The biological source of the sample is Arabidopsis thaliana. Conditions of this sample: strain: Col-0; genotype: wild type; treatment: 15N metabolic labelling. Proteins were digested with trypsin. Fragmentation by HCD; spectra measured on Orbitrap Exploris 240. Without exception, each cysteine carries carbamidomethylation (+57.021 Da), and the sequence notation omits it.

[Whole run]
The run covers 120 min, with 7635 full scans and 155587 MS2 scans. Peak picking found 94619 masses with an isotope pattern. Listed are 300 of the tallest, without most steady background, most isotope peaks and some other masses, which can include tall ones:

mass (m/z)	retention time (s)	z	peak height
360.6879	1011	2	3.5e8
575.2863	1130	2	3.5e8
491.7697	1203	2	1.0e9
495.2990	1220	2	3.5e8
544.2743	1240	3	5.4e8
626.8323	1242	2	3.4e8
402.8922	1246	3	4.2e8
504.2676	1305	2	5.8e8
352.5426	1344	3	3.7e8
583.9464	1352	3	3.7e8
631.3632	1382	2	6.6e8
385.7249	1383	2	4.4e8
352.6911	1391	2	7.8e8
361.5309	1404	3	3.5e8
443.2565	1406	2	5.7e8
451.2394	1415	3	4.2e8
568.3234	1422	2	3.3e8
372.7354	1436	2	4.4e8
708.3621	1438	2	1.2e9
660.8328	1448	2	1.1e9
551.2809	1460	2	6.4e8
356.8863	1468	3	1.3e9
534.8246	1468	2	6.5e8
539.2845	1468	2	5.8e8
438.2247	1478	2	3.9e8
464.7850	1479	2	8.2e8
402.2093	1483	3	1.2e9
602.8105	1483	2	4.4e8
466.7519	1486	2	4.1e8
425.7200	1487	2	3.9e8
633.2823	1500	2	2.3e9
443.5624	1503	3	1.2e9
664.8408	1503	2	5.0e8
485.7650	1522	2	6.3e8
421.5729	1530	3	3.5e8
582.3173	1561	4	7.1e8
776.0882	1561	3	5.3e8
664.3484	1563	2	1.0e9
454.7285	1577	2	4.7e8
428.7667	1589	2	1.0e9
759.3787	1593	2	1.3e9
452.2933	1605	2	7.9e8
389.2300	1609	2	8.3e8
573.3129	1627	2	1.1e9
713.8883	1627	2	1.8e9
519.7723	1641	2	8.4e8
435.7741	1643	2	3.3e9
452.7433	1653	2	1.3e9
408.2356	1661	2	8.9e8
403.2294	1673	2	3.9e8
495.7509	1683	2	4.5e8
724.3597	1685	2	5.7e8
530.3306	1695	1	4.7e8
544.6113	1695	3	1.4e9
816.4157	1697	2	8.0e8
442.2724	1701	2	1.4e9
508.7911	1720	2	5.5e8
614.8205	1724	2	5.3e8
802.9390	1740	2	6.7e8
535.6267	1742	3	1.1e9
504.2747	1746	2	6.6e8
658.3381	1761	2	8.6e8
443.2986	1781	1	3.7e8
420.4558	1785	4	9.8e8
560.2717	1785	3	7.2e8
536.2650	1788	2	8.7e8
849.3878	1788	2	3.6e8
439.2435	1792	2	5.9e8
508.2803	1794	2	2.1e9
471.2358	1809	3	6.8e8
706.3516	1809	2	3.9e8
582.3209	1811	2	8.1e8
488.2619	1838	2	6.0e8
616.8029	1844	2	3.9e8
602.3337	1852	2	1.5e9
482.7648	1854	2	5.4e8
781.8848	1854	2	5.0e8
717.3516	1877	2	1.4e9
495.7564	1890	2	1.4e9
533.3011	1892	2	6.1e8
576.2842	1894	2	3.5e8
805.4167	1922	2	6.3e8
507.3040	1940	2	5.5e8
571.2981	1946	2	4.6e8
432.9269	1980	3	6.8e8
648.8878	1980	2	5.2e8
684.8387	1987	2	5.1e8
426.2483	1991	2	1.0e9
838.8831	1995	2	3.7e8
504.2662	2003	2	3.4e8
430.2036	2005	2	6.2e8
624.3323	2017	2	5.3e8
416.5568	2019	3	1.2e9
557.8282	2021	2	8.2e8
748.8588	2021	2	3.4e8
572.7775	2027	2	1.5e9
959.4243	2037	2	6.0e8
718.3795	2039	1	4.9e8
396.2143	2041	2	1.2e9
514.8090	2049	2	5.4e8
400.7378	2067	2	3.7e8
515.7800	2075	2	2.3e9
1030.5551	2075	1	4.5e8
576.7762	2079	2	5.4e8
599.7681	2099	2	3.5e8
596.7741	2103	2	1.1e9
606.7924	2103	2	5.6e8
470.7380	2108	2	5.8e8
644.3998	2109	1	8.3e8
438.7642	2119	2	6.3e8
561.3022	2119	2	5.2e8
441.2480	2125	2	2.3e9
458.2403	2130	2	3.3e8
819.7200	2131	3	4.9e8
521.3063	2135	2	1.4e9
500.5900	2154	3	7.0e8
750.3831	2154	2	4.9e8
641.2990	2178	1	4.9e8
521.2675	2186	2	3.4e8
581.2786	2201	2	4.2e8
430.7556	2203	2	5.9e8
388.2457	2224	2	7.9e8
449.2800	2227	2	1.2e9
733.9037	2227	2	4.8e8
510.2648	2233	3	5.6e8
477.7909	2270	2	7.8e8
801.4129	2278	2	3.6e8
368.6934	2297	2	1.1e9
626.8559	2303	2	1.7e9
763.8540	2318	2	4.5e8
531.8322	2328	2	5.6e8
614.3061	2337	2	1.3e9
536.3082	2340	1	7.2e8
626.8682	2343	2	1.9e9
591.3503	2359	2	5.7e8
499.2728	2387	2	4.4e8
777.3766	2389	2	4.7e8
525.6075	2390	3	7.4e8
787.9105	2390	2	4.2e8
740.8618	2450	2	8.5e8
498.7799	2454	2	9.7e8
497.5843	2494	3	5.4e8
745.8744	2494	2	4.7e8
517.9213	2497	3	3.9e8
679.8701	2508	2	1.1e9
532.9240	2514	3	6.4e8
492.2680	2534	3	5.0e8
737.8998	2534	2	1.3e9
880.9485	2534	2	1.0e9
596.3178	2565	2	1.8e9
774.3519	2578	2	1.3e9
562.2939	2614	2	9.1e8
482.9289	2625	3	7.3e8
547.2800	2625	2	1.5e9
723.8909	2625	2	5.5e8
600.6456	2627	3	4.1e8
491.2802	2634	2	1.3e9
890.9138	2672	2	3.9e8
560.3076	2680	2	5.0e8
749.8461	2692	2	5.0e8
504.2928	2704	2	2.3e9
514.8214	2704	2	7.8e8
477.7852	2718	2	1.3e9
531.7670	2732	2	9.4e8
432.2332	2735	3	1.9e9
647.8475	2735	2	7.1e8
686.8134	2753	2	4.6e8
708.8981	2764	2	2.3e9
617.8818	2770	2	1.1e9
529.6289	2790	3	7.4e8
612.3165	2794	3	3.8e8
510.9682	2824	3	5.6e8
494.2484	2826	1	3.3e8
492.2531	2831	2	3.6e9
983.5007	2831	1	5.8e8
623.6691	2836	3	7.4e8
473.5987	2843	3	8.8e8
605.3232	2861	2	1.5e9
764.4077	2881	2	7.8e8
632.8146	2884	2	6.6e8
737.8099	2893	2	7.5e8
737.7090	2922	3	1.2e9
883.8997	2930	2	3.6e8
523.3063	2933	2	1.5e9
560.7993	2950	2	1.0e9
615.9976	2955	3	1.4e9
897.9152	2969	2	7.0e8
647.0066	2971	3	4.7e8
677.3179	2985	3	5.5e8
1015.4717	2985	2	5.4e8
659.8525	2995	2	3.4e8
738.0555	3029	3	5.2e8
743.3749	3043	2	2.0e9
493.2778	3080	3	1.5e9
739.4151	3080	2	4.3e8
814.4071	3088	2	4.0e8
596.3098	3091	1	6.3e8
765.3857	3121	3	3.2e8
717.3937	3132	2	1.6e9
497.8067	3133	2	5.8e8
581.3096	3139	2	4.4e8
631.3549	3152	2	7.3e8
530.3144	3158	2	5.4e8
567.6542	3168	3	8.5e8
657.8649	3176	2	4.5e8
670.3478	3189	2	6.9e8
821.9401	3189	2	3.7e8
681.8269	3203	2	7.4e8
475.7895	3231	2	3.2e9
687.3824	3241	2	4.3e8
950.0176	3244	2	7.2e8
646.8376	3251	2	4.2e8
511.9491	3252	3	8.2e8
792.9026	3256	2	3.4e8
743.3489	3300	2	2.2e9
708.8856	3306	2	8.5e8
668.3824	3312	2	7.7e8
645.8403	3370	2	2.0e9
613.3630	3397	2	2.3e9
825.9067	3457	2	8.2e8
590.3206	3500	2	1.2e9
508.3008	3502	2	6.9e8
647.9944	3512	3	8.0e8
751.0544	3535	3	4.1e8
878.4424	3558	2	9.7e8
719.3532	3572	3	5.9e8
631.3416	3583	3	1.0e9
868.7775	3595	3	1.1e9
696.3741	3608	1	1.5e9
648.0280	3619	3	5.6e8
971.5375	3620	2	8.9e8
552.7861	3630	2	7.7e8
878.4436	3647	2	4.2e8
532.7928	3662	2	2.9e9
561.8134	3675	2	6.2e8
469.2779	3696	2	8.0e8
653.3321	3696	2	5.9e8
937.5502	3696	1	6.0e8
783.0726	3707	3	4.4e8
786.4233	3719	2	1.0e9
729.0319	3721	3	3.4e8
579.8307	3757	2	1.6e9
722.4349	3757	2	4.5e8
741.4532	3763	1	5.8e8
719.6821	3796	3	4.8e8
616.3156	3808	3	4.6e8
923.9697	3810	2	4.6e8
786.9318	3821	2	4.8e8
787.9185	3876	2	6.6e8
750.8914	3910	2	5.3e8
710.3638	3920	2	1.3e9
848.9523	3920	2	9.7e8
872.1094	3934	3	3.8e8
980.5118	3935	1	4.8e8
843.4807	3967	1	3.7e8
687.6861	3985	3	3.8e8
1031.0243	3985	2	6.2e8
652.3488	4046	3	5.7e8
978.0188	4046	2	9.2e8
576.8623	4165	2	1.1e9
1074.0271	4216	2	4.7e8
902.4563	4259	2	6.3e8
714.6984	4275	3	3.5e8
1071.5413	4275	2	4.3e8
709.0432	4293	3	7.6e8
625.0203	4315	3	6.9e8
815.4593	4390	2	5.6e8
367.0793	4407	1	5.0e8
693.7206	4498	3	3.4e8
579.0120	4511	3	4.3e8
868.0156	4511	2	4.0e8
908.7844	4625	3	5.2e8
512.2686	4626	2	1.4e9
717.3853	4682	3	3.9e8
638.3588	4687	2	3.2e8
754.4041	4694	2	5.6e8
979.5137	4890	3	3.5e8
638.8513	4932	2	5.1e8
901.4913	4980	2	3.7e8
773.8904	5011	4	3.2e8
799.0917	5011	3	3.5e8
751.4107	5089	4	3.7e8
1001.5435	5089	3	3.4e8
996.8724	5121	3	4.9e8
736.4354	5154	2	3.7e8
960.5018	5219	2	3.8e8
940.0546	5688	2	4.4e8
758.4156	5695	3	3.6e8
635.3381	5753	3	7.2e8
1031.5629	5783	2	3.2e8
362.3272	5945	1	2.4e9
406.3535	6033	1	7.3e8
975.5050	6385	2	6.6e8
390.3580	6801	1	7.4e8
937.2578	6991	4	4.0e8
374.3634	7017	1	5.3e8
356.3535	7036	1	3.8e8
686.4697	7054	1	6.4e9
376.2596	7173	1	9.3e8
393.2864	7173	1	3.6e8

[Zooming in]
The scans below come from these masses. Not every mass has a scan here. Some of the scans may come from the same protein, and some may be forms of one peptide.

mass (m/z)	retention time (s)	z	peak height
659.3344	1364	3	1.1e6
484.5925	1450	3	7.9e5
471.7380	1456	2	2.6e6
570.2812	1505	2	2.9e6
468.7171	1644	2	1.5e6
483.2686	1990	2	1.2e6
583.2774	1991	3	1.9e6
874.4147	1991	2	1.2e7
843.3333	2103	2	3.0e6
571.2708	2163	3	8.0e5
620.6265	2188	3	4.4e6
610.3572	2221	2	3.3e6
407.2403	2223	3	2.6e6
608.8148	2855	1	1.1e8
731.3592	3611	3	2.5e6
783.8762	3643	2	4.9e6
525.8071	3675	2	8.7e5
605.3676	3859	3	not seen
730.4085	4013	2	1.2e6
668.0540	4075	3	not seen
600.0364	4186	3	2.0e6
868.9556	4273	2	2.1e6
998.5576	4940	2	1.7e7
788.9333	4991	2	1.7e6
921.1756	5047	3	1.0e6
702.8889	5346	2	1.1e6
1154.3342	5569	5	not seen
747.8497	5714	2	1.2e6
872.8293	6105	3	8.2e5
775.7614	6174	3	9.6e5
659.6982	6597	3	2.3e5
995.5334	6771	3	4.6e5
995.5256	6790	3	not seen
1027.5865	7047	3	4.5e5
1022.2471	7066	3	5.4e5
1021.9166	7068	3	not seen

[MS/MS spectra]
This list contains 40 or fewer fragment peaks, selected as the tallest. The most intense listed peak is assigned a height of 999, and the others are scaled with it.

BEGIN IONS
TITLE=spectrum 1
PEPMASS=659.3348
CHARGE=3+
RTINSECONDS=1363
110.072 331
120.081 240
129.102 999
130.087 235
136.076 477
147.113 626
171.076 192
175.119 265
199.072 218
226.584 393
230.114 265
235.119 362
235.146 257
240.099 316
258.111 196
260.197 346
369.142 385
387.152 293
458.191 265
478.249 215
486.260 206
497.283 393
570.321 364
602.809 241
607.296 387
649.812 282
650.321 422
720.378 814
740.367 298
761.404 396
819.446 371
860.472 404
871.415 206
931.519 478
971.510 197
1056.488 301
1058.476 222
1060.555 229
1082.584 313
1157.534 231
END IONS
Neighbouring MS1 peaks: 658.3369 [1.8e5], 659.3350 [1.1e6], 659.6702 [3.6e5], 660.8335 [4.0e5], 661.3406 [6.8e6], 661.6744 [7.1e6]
Fragment ions: 147.113 = y1, 478.249 = y4, 607.296 = y5, 720.378 = y6, 819.446 = y7, 570.321 = b6, 1157.534 = b11, 129.102 = y1-18, 130.087 = y1-17, 458.191 = int(NDEV)
Plausible peptides:
1. KAAVAETQNDEVIEETTK (confidence 0.90)

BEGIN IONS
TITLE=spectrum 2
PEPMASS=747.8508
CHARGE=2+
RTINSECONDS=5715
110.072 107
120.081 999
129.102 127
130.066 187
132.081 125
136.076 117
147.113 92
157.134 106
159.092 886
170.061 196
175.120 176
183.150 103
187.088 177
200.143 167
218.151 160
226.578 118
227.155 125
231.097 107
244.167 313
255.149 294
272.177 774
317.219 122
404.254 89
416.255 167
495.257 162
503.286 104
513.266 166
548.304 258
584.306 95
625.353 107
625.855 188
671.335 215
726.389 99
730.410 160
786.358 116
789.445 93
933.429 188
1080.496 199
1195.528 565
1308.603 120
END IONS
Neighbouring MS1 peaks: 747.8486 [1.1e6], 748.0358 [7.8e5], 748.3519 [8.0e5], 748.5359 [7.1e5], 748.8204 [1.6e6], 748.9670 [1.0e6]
Fragment ions: 175.120 = y1, 671.335 = y4, 786.358 = y5, 933.429 = y6, 1080.496 = y7, 1195.528 = y8, 1308.603 = y9, 272.177 = a2, 120.081 = imm. F, 136.076 = imm. Y, 159.092 = imm. W
Plausible peptides:
1. WIDFFDFYWR (confidence 0.99)

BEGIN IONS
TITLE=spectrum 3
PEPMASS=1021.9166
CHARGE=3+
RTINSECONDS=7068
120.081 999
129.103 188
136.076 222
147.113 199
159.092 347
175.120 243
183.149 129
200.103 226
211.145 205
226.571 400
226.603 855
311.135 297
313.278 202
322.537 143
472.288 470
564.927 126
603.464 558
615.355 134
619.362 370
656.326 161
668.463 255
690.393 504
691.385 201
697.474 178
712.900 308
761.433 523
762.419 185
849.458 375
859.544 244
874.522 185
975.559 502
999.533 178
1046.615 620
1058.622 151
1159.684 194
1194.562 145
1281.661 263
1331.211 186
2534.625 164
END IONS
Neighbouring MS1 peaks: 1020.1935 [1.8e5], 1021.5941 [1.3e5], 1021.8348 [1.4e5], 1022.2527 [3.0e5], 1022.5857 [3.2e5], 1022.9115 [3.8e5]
Fragment ions: 175.120 = y1, 472.288 = y4, 619.362 = y5, 690.393 = y6, 761.433 = y7, 874.522 = y8, 975.559 = y9, 1046.615 = y10, 1159.684 = y11, 120.081 = imm. F
Plausible peptides:
1. MGIDGLSIGTILLTGFITTLATLAAFPVTR (confidence 0.90)

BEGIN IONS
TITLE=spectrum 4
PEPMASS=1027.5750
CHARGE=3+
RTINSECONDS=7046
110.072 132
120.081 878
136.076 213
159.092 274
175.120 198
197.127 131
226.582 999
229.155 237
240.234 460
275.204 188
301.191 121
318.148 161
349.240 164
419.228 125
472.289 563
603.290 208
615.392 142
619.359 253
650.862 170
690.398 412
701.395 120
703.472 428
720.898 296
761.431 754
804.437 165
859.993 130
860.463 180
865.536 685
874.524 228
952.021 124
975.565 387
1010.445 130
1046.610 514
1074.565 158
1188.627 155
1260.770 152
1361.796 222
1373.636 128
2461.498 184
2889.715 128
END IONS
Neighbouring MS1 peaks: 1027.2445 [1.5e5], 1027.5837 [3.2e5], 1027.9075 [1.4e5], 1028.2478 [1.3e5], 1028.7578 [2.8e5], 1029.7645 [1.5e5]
Fragment ions: 175.120 = y1, 472.289 = y4, 619.359 = y5, 690.398 = y6, 761.431 = y7, 874.524 = y8, 975.565 = y9, 1046.610 = y10, 1361.796 = y13, 318.148 = b3, 603.290 = b6, 1074.565 = b11, 120.081 = imm. F
Plausible peptides:
1. M[+15.9949]GIDGLSIGTILLTGFITTLATLAAFPVTR as its M+1 isotope (confidence 0.90)

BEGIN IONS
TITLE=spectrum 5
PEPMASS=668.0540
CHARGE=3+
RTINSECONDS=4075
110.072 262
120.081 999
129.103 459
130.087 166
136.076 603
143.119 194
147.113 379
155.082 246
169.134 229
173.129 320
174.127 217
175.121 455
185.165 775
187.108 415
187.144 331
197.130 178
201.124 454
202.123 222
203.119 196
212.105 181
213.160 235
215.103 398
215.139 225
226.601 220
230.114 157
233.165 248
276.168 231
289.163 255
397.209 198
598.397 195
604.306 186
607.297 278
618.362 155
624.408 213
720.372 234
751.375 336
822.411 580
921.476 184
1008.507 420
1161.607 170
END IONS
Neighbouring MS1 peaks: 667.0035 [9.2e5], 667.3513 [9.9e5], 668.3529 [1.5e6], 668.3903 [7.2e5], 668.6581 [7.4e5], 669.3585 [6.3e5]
Fragment ions: none
Plausible peptides: unidentified
Part of the spectrum fits: DVLSVAFSLDNR (2+, m/z 668.35): 175.121 = y1, 215.103 = b2, 289.163 = y2, 604.306 = y5, 751.375 = y6, 822.411 = y7, 921.476 = y8, 1008.507 = y9

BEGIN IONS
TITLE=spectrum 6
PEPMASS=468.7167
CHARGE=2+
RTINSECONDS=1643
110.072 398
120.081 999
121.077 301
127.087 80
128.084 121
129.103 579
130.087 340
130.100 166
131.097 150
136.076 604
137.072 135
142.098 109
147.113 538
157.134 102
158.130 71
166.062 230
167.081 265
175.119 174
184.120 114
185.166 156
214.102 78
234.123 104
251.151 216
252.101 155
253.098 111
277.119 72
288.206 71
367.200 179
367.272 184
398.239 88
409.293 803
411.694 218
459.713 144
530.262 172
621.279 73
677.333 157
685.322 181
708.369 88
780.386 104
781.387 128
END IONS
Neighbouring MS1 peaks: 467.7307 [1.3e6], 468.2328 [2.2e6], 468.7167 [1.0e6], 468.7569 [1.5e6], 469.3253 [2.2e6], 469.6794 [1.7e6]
Fragment ions: 147.113 = y1, 367.200 = y3, 530.262 = y4, 677.333 = y5, 129.103 = y1-18, 130.087 = y1-17, 459.713 = precursor-18^2+, 120.081 = imm. F, 136.076 = imm. Y
Plausible peptides:
1. QMFYGYK (confidence 0.98)

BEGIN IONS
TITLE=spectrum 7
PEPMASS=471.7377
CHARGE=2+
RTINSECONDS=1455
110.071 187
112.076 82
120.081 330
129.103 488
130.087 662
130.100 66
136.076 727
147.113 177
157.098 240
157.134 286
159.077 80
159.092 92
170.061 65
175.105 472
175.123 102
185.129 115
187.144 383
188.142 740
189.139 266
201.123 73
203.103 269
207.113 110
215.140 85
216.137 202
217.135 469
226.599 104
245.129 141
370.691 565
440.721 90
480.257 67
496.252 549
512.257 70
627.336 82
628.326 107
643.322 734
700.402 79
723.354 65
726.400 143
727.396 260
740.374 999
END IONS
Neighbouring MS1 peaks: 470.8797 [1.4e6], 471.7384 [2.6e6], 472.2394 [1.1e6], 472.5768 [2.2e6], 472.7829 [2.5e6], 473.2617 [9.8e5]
Fragment ions: 496.252 = y4, 643.322 = y5, 740.374 = y6, 370.691 = y6^2+, 203.103 = b2, 723.354 = y6-17, 217.135 = int(PF-28), 245.129 = int(PF), 120.081 = imm. F, 136.076 = imm. Y
Plausible peptides:
1. TTPFGYTR (confidence 0.90)

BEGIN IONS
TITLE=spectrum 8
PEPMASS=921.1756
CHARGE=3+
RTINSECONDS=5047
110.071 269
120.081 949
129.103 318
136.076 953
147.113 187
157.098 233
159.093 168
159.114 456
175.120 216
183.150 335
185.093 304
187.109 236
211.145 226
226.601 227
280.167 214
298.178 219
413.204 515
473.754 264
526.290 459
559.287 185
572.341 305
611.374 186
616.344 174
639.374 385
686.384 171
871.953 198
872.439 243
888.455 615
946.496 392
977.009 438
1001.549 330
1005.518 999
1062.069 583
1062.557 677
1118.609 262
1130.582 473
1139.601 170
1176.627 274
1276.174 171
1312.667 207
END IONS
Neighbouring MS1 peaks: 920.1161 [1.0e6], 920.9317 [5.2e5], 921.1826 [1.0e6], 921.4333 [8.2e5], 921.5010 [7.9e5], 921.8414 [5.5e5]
Fragment ions: 175.120 = y1, 616.344 = y6, 888.455 = y9, 1001.549 = y10, 1312.667 = y13, 871.953 = y17^2+, 977.009 = y19^2+, 1005.518 = y20^2+, 1062.069 = y21^2+, 1118.609 = y22^2+, 1276.174 = y25^2+, 211.145 = b2, 298.178 = b3, 526.290 = b5, 639.374 = b6, 280.167 = b3-18, 183.150 = a2, 157.098 = int(PS-28), 185.093 = int(PS), 413.204 = int(PSLD), 110.071 = imm. H
Plausible peptides:
1. IPSLDILGPITESISSHLGTNPSGLSR (confidence 0.90)

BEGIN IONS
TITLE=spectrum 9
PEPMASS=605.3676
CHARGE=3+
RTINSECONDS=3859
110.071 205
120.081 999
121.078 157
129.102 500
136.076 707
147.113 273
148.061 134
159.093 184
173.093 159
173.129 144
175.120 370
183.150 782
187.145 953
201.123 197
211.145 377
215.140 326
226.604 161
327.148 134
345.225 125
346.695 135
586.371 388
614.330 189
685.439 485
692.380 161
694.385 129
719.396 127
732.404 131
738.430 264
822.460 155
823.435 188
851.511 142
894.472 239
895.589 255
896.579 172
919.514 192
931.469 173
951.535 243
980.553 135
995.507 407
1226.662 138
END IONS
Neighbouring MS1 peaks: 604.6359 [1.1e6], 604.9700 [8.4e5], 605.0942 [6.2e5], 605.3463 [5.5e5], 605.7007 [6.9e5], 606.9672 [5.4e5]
Fragment ions: 175.120 = y1, 345.225 = y3, 586.371 = y5, 685.439 = y6, 692.380 = b6, 346.695 = b6^2+, 919.514 = b8, 211.145 = b2-17, 120.081 = imm. F
Plausible peptides:
1. KVFGLM[+15.9949]INPLVLQGIR (confidence 0.90)

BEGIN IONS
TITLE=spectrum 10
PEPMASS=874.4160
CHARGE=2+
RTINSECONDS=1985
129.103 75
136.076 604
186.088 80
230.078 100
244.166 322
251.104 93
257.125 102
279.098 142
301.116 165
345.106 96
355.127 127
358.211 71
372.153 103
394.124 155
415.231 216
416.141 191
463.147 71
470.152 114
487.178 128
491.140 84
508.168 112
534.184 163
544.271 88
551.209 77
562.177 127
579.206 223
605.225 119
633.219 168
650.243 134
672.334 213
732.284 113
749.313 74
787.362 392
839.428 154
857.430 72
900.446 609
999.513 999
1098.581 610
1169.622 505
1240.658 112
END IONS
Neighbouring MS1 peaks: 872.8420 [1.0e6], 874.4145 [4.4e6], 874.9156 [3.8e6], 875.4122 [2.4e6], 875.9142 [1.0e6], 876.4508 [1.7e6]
Fragment ions: 244.166 = y2, 358.211 = y3, 415.231 = y4, 544.271 = y5, 672.334 = y6, 787.362 = y7, 900.446 = y8, 999.513 = y9, 1098.581 = y10, 1169.622 = y11, 1240.658 = y12, 279.098 = b2, 394.124 = b3, 508.168 = b4, 579.206 = b5, 650.243 = b6, 749.313 = b7, 129.103 = y1-18, 491.140 = b4-17, 562.177 = b5-17, 633.219 = b6-17, 732.284 = b7-17, 251.104 = a2, 551.209 = a5, 186.088 = int(NA), 230.078 = int(DN), 257.125 = int(NAA), 301.116 = int(DNA), 345.106 = int(DDN), 372.153 = int(DNAA), 416.141 = int(DDNA), 136.076 = imm. Y
Plausible peptides:
1. YDDNAAVVIDQEGNPK (confidence 0.99)

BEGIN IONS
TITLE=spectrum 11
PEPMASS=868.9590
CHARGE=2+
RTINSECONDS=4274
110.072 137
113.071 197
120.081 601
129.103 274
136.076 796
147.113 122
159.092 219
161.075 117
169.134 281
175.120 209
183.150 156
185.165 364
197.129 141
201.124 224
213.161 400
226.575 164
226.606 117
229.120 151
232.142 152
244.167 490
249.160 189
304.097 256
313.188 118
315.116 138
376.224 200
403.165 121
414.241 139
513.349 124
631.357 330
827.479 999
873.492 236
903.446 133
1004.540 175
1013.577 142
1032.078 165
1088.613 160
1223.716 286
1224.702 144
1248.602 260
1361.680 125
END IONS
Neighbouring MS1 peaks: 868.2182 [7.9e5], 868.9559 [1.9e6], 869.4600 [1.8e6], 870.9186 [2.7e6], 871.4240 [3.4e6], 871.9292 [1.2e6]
Fragment ions: 147.113 = y1, 244.167 = y2, 873.492 = y9, 1004.540 = y10, 1248.602 = y12, 1361.680 = y13, 213.161 = b2, 376.224 = b3, 129.103 = y1-18, 185.165 = a2, 136.076 = imm. Y
Plausible peptides:
1. LVYLDEMGGMAISIPK (confidence 0.90)

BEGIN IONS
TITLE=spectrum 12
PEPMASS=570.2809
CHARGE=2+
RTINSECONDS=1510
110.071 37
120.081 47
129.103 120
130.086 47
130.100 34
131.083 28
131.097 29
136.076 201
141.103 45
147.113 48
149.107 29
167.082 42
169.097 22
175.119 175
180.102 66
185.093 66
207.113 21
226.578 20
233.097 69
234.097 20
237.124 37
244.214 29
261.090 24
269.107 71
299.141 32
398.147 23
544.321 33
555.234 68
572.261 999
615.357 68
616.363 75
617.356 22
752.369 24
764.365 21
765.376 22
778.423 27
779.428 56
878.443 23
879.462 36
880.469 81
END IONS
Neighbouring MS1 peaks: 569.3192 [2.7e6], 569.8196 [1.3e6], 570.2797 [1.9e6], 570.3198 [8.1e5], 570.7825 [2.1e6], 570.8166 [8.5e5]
Fragment ions: 175.119 = y1, 544.321 = y4, 615.357 = y5, 778.423 = y6, 879.462 = y7, 261.090 = b2, 233.097 = a2, 136.076 = imm. Y
Plausible peptides:
1. EMTYAQQLR (confidence 0.99)

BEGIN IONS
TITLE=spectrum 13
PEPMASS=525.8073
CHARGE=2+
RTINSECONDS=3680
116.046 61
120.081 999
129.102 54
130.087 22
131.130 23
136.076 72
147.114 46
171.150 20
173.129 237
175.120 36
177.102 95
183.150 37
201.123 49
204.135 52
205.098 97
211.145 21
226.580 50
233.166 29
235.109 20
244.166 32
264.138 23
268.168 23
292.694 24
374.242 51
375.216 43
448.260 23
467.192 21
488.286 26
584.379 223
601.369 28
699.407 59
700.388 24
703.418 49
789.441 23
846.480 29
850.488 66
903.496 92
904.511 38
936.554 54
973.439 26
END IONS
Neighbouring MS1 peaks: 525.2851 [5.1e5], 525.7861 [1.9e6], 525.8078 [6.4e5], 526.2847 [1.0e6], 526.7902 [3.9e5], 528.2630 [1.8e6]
Fragment ions: 147.114 = y1, 448.260 = y4, 703.418 = y7, 850.488 = y8, 201.123 = b2, 904.511 = b9, 129.102 = y1-18, 130.087 = y1-17, 173.129 = a2, 177.102 = int(FG-28), 205.098 = int(FG), 120.081 = imm. F
Plausible peptides:
1. SIFGVVGMLK (confidence 0.90)

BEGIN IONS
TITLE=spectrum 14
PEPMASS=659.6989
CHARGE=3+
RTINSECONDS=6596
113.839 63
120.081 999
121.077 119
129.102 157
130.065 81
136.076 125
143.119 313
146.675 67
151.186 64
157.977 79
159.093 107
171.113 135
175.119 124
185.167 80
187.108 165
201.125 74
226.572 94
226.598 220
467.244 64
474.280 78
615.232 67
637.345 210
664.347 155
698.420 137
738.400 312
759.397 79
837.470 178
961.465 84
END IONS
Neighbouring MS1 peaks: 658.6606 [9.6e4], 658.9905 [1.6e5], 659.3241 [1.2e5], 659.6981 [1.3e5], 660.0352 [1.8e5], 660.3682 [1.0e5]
Fragment ions: 175.119 = y1, 474.280 = y3, 637.345 = y4, 738.400 = y5, 837.470 = y6, 171.113 = b2, 143.119 = a2, 136.076 = imm. Y, 159.093 = imm. W
Plausible peptides:
1. GLEGVELLDTLVTYLWR (confidence 0.90)

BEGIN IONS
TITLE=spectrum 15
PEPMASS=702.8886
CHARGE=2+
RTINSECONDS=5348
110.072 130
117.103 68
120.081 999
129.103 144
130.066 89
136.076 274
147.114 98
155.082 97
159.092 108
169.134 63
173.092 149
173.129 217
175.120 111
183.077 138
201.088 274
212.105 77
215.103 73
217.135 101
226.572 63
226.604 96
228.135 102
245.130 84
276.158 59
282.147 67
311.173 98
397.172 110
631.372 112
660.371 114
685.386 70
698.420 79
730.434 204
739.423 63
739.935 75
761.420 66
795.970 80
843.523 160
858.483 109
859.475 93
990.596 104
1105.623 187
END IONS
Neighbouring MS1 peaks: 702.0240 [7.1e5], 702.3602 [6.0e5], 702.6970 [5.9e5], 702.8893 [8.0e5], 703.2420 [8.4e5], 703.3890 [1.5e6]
Fragment ions: 147.114 = y1, 276.158 = y2, 631.372 = y5, 730.434 = y6, 843.523 = y7, 990.596 = y8, 1105.623 = y9, 201.088 = b2, 129.103 = y1-18, 183.077 = b2-18, 282.147 = b3-18, 397.172 = b4-18, 173.092 = a2, 215.103 = int(VD), 120.081 = imm. F
Plausible peptides:
1. EAVDFLVELLEK (confidence 0.99)

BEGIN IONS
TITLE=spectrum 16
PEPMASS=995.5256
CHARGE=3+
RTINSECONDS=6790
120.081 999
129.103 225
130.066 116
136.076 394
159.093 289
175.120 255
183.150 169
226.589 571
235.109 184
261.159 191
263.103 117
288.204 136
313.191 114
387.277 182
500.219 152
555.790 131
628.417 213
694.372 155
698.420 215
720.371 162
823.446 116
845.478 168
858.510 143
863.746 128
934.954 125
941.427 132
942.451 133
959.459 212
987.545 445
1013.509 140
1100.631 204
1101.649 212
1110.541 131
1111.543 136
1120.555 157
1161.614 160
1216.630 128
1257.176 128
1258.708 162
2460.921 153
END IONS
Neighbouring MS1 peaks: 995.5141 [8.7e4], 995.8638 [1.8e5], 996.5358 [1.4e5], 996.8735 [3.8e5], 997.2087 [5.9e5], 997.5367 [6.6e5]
Fragment ions: 175.120 = y1, 288.204 = y2, 387.277 = y3, 628.417 = y6, 858.510 = y8, 987.545 = y9, 1100.631 = y10, 1258.708 = y12, 694.372 = y13^2+, 261.159 = b2, 959.459 = b8, 942.451 = b8-17, 120.081 = imm. F, 159.093 = imm. W
Plausible peptides:
1. IFAENPTWPVIEVTESAIEETAAVVLR (confidence 0.90)

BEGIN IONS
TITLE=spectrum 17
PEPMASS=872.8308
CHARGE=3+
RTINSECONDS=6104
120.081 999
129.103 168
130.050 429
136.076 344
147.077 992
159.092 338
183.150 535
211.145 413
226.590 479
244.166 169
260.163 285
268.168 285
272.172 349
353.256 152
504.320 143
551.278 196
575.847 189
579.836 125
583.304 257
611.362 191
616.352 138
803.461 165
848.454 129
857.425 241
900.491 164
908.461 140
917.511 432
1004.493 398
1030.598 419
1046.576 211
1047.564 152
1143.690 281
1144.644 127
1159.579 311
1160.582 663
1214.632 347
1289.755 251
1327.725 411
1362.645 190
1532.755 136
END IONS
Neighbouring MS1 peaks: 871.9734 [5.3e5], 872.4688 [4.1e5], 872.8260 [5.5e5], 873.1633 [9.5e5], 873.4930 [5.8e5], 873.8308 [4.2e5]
Fragment ions: 147.077 = y1, 260.163 = y2, 1289.755 = y12, 857.425 = b7, 1004.493 = b8, 551.278 = b9^2+, 1214.632 = b10, 1327.725 = b11, 130.050 = y1-17, 504.320 = int(PPPLV), 120.081 = imm. F
Plausible peptides:
1. ELEKEEVFPLLPPPLVVEANLLQ (confidence 0.90)

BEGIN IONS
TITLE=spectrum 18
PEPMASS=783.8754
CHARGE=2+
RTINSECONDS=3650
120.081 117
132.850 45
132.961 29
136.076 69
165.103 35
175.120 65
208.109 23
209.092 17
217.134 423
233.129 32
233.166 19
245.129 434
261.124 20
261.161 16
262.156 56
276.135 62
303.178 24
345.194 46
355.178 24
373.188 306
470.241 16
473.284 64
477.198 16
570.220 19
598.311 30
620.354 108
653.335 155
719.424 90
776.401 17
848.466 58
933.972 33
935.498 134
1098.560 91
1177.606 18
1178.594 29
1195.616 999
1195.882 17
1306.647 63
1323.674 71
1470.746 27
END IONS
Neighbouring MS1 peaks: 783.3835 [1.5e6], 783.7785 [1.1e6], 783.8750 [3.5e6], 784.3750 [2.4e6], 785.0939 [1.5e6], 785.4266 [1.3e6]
Fragment ions: 136.076 = imm. Y
Plausible peptides:
1. MDDPLIQLSEDYK (confidence 0.60)
2. other (confidence 0.40)

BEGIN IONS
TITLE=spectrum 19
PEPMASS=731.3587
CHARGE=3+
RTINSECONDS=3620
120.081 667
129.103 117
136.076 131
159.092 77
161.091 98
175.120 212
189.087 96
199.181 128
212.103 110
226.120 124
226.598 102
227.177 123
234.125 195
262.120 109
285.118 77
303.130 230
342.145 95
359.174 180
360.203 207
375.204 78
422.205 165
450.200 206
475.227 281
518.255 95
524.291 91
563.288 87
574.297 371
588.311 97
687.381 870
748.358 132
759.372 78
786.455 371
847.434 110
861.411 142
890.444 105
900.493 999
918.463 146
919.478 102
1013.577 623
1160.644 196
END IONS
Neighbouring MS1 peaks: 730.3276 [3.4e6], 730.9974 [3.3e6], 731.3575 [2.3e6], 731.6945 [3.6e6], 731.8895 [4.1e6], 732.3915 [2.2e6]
Fragment ions: 175.120 = y1, 748.358 = y5, 847.434 = y6, 918.463 = y7, 212.103 = b2, 359.174 = b3, 342.145 = b3-17, 120.081 = imm. F, 136.076 = imm. Y
Plausible peptides:
1. NPFLPQAFNNMAVICHYR (confidence 0.90)

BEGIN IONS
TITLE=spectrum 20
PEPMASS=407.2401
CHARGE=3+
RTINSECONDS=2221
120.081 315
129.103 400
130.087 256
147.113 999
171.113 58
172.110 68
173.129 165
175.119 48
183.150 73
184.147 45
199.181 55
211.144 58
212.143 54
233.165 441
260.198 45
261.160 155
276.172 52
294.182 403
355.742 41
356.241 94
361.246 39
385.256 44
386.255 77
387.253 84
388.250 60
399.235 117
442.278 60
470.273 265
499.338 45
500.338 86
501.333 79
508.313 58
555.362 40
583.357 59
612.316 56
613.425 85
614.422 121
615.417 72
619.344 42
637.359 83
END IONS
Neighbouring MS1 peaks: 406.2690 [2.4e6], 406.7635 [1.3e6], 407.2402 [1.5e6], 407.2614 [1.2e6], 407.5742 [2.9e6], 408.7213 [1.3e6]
Fragment ions: 147.113 = y1, 260.198 = y2, 361.246 = y3, 508.313 = y4, 637.359 = y5, 399.235 = b3, 470.273 = b4, 583.357 = b5, 129.103 = y1-18, 130.087 = y1-17, 619.344 = y5-18, 442.278 = a4, 555.362 = a5, 120.081 = imm. F
Plausible peptides:
1. RIEAIEFTIK (confidence 0.99)

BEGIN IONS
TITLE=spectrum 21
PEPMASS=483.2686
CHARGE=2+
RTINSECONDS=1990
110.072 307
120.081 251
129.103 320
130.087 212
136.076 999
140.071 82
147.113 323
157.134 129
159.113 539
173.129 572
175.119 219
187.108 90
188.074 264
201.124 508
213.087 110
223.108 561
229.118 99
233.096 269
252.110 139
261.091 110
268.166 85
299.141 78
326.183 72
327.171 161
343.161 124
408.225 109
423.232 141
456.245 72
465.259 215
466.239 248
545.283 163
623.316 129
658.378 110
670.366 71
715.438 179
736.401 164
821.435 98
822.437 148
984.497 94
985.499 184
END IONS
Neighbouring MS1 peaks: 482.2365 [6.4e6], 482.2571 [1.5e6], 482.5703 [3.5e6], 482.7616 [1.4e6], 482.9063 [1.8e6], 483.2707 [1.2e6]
Fragment ions: 147.113 = y1, 715.438 = y6, 129.103 = y1-18, 130.087 = y1-17, 233.096 = b2-18, 223.108 = a2, 343.161 = int(DVQ), 456.245 = int(DVQL), 136.076 = imm. Y
Plausible peptides:
1. SYDVQLIK (confidence 0.70)
2. other (confidence 0.30)

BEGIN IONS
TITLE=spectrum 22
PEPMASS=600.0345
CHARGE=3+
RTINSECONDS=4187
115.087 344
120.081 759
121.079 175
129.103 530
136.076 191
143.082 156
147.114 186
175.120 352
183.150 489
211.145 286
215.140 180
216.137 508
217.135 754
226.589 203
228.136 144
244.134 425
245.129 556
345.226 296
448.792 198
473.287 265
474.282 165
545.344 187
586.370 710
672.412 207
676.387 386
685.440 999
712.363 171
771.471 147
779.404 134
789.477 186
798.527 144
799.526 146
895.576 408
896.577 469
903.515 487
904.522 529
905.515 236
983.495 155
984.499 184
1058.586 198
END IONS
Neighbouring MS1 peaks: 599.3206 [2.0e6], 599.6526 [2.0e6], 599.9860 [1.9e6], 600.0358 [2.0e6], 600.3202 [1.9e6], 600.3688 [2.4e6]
Against scan 9, this peptide measures about 16.00 Da lighter. Shared peaks include scan 9's y1, y3, y5 and y6. Shifted by that mass: scan 9's b6 to 676.387, b8 to 903.515.
Fragment ions: 175.120 = y1, 345.226 = y3, 473.287 = y4, 586.370 = y5, 685.440 = y6, 798.527 = y7, 895.576 = y8, 545.344 = b5, 676.387 = b6, 789.477 = b7, 903.515 = b8, 211.145 = b2-17, 228.136 = int(IN), 120.081 = imm. F, 799.526 = y7 13C, 904.522 = b8 13C
Plausible peptides:
1. KVFGLMINPLVLQGIR (confidence 0.99)

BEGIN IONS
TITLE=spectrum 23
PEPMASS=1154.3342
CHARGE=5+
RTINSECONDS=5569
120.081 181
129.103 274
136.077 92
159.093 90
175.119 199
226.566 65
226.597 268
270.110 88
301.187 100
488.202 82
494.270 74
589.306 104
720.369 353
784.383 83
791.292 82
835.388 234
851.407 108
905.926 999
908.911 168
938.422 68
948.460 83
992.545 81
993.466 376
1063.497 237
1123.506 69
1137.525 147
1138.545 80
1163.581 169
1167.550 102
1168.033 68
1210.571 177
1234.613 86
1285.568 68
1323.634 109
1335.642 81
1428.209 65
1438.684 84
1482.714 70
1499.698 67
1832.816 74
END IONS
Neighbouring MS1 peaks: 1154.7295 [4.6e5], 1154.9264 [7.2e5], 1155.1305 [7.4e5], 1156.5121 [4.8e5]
Fragment ions: none
Plausible peptides: none found

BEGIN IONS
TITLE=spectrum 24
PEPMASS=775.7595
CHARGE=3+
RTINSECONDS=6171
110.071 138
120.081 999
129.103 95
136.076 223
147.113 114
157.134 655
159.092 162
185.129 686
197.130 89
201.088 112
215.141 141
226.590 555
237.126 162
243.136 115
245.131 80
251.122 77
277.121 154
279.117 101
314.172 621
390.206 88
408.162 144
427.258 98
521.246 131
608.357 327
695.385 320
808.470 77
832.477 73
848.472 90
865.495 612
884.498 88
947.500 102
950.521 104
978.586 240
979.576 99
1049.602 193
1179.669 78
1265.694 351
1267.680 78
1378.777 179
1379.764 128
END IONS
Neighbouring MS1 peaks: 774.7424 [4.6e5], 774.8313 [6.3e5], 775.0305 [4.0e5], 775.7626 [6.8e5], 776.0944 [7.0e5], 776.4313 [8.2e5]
Fragment ions: 147.113 = y1, 608.357 = y5, 695.385 = y6, 808.470 = y7, 865.495 = y8, 978.586 = y9, 1049.602 = y10, 1265.694 = y12, 1378.777 = y13, 884.498 = y16^2+, 185.129 = b2, 314.172 = b3, 427.258 = b4, 947.500 = b8, 129.103 = y1-18, 848.472 = y8-17, 157.134 = a2, 201.088 = int(AE), 215.141 = int(EL-28), 243.136 = int(EL), 251.122 = int(MF-28), 277.121 = int(FE), 279.117 = int(MF), 390.206 = int(FEI), 408.162 = int(MFE), 521.246 = int(ELMF), 110.071 = imm. H, 120.081 = imm. F
Plausible peptides:
1. LAELMFEILSEALGLSPNHLK (confidence 0.99)

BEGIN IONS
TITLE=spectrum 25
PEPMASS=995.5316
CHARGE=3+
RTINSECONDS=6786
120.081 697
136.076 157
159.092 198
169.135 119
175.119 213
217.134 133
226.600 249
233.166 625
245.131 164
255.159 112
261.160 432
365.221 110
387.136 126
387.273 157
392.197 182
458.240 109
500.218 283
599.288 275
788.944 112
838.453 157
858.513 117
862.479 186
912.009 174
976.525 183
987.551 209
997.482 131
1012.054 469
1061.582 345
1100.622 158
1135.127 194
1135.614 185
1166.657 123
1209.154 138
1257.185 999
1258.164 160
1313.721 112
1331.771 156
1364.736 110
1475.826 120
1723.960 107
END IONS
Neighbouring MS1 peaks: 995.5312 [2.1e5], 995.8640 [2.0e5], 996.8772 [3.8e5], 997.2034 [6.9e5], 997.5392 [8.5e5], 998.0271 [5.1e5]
Same precursor as scan 16 and at about the same time. Recurring here: scan 16's b2, y1, y3, y8 and y9.
Fragment ions: 175.119 = y1, 387.273 = y3, 858.513 = y8, 987.551 = y9, 261.160 = b2, 233.166 = a2, 120.081 = imm. F, 159.092 = imm. W
Plausible peptides:
1. IFAENPTWPVIEVTESAIEETAAVVLR (confidence 0.60)
2. other (confidence 0.40)

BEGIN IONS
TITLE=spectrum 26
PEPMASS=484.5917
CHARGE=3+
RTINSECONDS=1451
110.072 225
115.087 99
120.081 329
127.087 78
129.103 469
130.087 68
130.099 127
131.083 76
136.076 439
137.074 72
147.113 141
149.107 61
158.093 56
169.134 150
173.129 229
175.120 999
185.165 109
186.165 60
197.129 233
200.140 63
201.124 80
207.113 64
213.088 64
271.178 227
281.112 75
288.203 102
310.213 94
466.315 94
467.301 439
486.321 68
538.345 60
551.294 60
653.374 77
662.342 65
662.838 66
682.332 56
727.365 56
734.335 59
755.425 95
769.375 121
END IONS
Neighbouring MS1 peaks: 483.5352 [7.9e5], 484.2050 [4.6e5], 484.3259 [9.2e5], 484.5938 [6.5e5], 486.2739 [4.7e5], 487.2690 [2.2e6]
Fragment ions: 288.203 = y2, 538.345 = y4, 653.374 = y5, 662.342 = y12^2+, 271.178 = y2-17, 110.072 = imm. H, 662.838 = y12^2+ 13C
Plausible peptides:
1. KPN[+0.9840]GNSSLDHLRI (confidence 0.55)
2. KPNGN[+0.9840]SSLDHLRI (confidence 0.15)
3. other (confidence 0.30)

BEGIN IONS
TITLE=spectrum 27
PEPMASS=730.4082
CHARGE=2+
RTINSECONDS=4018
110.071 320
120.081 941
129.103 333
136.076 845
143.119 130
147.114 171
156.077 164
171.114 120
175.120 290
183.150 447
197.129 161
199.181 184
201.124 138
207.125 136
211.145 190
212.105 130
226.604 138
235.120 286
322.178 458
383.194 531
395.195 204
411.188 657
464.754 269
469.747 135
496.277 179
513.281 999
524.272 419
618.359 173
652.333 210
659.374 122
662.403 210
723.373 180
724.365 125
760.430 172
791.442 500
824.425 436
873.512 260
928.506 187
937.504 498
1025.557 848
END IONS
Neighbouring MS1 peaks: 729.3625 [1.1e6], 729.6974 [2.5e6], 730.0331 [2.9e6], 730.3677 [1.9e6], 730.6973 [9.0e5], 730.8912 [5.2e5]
Fragment ions: none
Plausible peptides: no reliable match

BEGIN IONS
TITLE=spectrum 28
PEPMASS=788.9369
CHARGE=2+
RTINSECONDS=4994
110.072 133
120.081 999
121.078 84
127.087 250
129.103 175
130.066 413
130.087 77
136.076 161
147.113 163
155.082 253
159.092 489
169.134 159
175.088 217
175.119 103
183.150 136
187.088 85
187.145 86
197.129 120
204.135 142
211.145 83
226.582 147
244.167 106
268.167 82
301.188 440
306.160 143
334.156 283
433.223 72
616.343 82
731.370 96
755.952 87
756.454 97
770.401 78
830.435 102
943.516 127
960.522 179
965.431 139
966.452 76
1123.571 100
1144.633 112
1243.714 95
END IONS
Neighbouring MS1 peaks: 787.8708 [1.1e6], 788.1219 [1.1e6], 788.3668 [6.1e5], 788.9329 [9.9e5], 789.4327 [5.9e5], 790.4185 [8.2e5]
Fragment ions: 147.113 = y1, 244.167 = y2, 960.522 = y9, 1144.633 = y11, 1243.714 = y12, 334.156 = b2, 433.223 = b3, 129.103 = y1-18, 130.087 = y1-17, 306.160 = a2, 120.081 = imm. F, 159.092 = imm. W
Plausible peptides:
1. FWVALGDGINLFPK (confidence 0.90)

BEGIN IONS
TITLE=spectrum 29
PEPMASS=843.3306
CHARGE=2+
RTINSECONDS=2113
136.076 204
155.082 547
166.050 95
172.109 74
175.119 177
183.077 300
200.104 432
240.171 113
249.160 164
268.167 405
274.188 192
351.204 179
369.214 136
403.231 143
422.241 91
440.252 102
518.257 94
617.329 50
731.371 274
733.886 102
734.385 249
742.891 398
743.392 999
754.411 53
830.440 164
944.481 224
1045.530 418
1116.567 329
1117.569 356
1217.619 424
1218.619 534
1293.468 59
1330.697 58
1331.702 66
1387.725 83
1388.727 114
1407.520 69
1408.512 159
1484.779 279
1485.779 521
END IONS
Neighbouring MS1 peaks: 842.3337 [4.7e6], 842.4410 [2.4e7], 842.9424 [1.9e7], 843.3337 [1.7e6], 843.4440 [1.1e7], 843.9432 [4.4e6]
Fragment ions: none
Plausible peptides: unknown
Part of the spectrum fits: AQPGLTATNVNVDEVR (2+, m/z 842.44): 175.119 = y1, 200.104 = b2, 274.188 = y2, 403.231 = y3, 518.257 = y4, 617.329 = y5, 731.371 = y6, 830.440 = y7, 944.481 = y8, 1045.530 = y9, 1116.567 = y10, 1217.619 = y11, 1330.697 = y12, 1387.725 = y13, 1484.779 = y14

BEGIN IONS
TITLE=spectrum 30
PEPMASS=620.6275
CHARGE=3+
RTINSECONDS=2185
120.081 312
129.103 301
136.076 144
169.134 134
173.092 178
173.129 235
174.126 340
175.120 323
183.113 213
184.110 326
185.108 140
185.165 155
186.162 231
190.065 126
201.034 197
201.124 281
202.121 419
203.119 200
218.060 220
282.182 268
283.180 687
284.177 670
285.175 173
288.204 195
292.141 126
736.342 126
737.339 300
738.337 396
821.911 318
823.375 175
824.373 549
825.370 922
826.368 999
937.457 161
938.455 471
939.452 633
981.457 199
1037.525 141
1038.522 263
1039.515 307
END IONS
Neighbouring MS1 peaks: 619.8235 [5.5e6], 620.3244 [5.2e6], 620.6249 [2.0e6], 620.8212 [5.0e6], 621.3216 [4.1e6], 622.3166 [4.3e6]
Fragment ions: 981.457 = y9, 821.911 = y15^2+, 218.060 = b2, 129.103 = y1-18, 190.065 = a2, 120.081 = imm. F
Plausible peptides:
1. GCPVNTHLFSGIEDGEK (confidence 0.60)
2. other (confidence 0.40)

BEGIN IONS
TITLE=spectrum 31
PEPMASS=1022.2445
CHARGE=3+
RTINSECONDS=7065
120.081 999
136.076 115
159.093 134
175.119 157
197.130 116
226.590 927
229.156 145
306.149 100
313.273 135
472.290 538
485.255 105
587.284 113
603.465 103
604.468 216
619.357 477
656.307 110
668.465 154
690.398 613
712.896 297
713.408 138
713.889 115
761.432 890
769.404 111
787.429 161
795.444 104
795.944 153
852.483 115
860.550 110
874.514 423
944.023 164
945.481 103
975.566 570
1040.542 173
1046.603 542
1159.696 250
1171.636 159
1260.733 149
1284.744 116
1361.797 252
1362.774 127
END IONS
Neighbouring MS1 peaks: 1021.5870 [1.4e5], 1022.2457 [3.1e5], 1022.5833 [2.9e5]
Fragment ions: 175.119 = y1, 472.290 = y4, 619.357 = y5, 690.398 = y6, 761.432 = y7, 874.514 = y8, 975.566 = y9, 1046.603 = y10, 1159.696 = y11, 1260.733 = y12, 1361.797 = y13, 587.284 = b6, 945.481 = b10, 1171.636 = b12, 1284.744 = b13, 656.307 = b7-18, 769.404 = b8-18, 1040.542 = b11-18, 197.130 = int(PV), 120.081 = imm. F
Plausible peptides:
1. MGIDGLSIGTILLTGFITTLATLAAFPVTR as its M+1 isotope (confidence 0.99)

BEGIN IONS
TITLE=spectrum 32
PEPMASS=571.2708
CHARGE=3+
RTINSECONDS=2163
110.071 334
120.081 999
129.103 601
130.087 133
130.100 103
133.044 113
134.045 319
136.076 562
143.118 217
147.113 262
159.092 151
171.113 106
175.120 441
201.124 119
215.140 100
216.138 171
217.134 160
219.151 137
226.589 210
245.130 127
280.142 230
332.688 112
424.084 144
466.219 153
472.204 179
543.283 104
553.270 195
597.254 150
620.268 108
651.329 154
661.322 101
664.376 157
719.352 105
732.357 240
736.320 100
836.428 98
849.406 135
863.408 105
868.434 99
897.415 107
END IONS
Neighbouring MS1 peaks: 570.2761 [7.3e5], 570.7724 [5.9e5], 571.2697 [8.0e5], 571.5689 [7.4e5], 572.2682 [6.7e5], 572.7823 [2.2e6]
Fragment ions: 147.113 = y1, 661.322 = y6, 732.357 = y7, 863.408 = y8, 553.270 = y10^2+, 736.320 = b6, 849.406 = b7, 129.103 = y1-18, 130.087 = y1-17, 120.081 = imm. F
Plausible peptides:
1. SEKFDELMAAANEEK (confidence 0.90)

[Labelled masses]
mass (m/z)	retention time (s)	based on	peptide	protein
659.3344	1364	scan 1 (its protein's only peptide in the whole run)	KAAVAETQNDEVIEETTK	HIT4 (rests on one peptide)
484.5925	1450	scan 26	KPN[+0.9840]GNSSLDHLRI (uncertain)	GSL-OH, if the peptide is right
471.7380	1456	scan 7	TTPFGYTR	hypothetical protein (A0A7G2EMF1)
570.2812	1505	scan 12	EMTYAQQLR	hypothetical protein (A0A7G2EMF1)
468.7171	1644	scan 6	QMFYGYK	ndhD
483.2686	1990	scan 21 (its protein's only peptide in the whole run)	SYDVQLIK (uncertain)	Uncharacterized protein (Q9LT18), if the peptide is right (rests on one peptide)
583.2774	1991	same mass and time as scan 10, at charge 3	YDDNAAVVIDQEGNPK	rpl14
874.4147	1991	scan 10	YDDNAAVVIDQEGNPK	rpl14
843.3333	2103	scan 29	unlabelled	-
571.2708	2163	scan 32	SEKFDELMAAANEEK	At2g34160
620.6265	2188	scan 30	GCPVNTHLFSGIEDGEK (uncertain)	RP1, if the peptide is right
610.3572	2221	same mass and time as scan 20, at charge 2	RIEAIEFTIK	RP1 (or a close relative)
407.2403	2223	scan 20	RIEAIEFTIK	RP1 (or a close relative)
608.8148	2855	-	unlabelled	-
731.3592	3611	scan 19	NPFLPQAFNNMAVICHYR	ycf3
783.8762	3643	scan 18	MDDPLIQLSEDYK (uncertain)	ndhD, if the peptide is right
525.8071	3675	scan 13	SIFGVVGMLK	SAC6 (or a close relative)
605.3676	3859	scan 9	KVFGLM[+15.9949]INPLVLQGIR	RP1
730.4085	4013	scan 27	unlabelled	-
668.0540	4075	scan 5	unlabelled	-
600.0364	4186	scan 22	KVFGLMINPLVLQGIR	RP1
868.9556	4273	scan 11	LVYLDEMGGMAISIPK	ndhD
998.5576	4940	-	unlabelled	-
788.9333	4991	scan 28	FWVALGDGINLFPK	MLP423
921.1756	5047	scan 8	IPSLDILGPITESISSHLGTNPSGLSR	RP1
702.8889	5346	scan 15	EAVDFLVELLEK	MEE40
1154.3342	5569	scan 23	unlabelled	-
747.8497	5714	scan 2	WIDFFDFYWR	ndhD
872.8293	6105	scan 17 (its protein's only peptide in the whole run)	ELEKEEVFPLLPPPLVVEANLLQ	Uncharacterized protein (A0A654EQZ0) (rests on one peptide)
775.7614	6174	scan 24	LAELMFEILSEALGLSPNHLK	GSL-OH
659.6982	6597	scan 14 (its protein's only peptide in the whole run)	GLEGVELLDTLVTYLWR	SE (rests on one peptide)
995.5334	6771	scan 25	IFAENPTWPVIEVTESAIEETAAVVLR (uncertain)	RP1, if the peptide is right
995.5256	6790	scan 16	IFAENPTWPVIEVTESAIEETAAVVLR	RP1
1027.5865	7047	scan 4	M[+15.9949]GIDGLSIGTILLTGFITTLATLAAFPVTR as its M+1 isotope	ndhD
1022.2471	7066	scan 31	MGIDGLSIGTILLTGFITTLATLAAFPVTR as its M+1 isotope	ndhD
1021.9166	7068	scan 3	MGIDGLSIGTILLTGFITTLATLAAFPVTR	ndhD

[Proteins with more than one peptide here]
- Scans 2, 3, 4, 6, 11 and 31: 4 peptides of NAD(P)H-quinone oxidoreductase chain 4, chloroplastic (ndhD, P26288). These scans cover residues 70-109, 358-373 and 439-445 of its 500 residues. Scan 18 may belong here too.
- Scans 7 and 12: 2 peptides of hypothetical protein (AT9943_LOCUS11343, A0A7G2EMF1). These scans cover residues 437-444 and 503-511 of its 545 residues.
- Scans 8, 9, 16, 20 and 22: 4 peptides of Pyruvate, phosphate dikinase regulatory protein 1, chloroplastic (RP1, O49562). These scans cover residues 201-227, 241-250, 311-326 and 359-385 of its 403 residues. 1 of the peptides could also come from a close relative. Scans 25 and 30 may belong here too.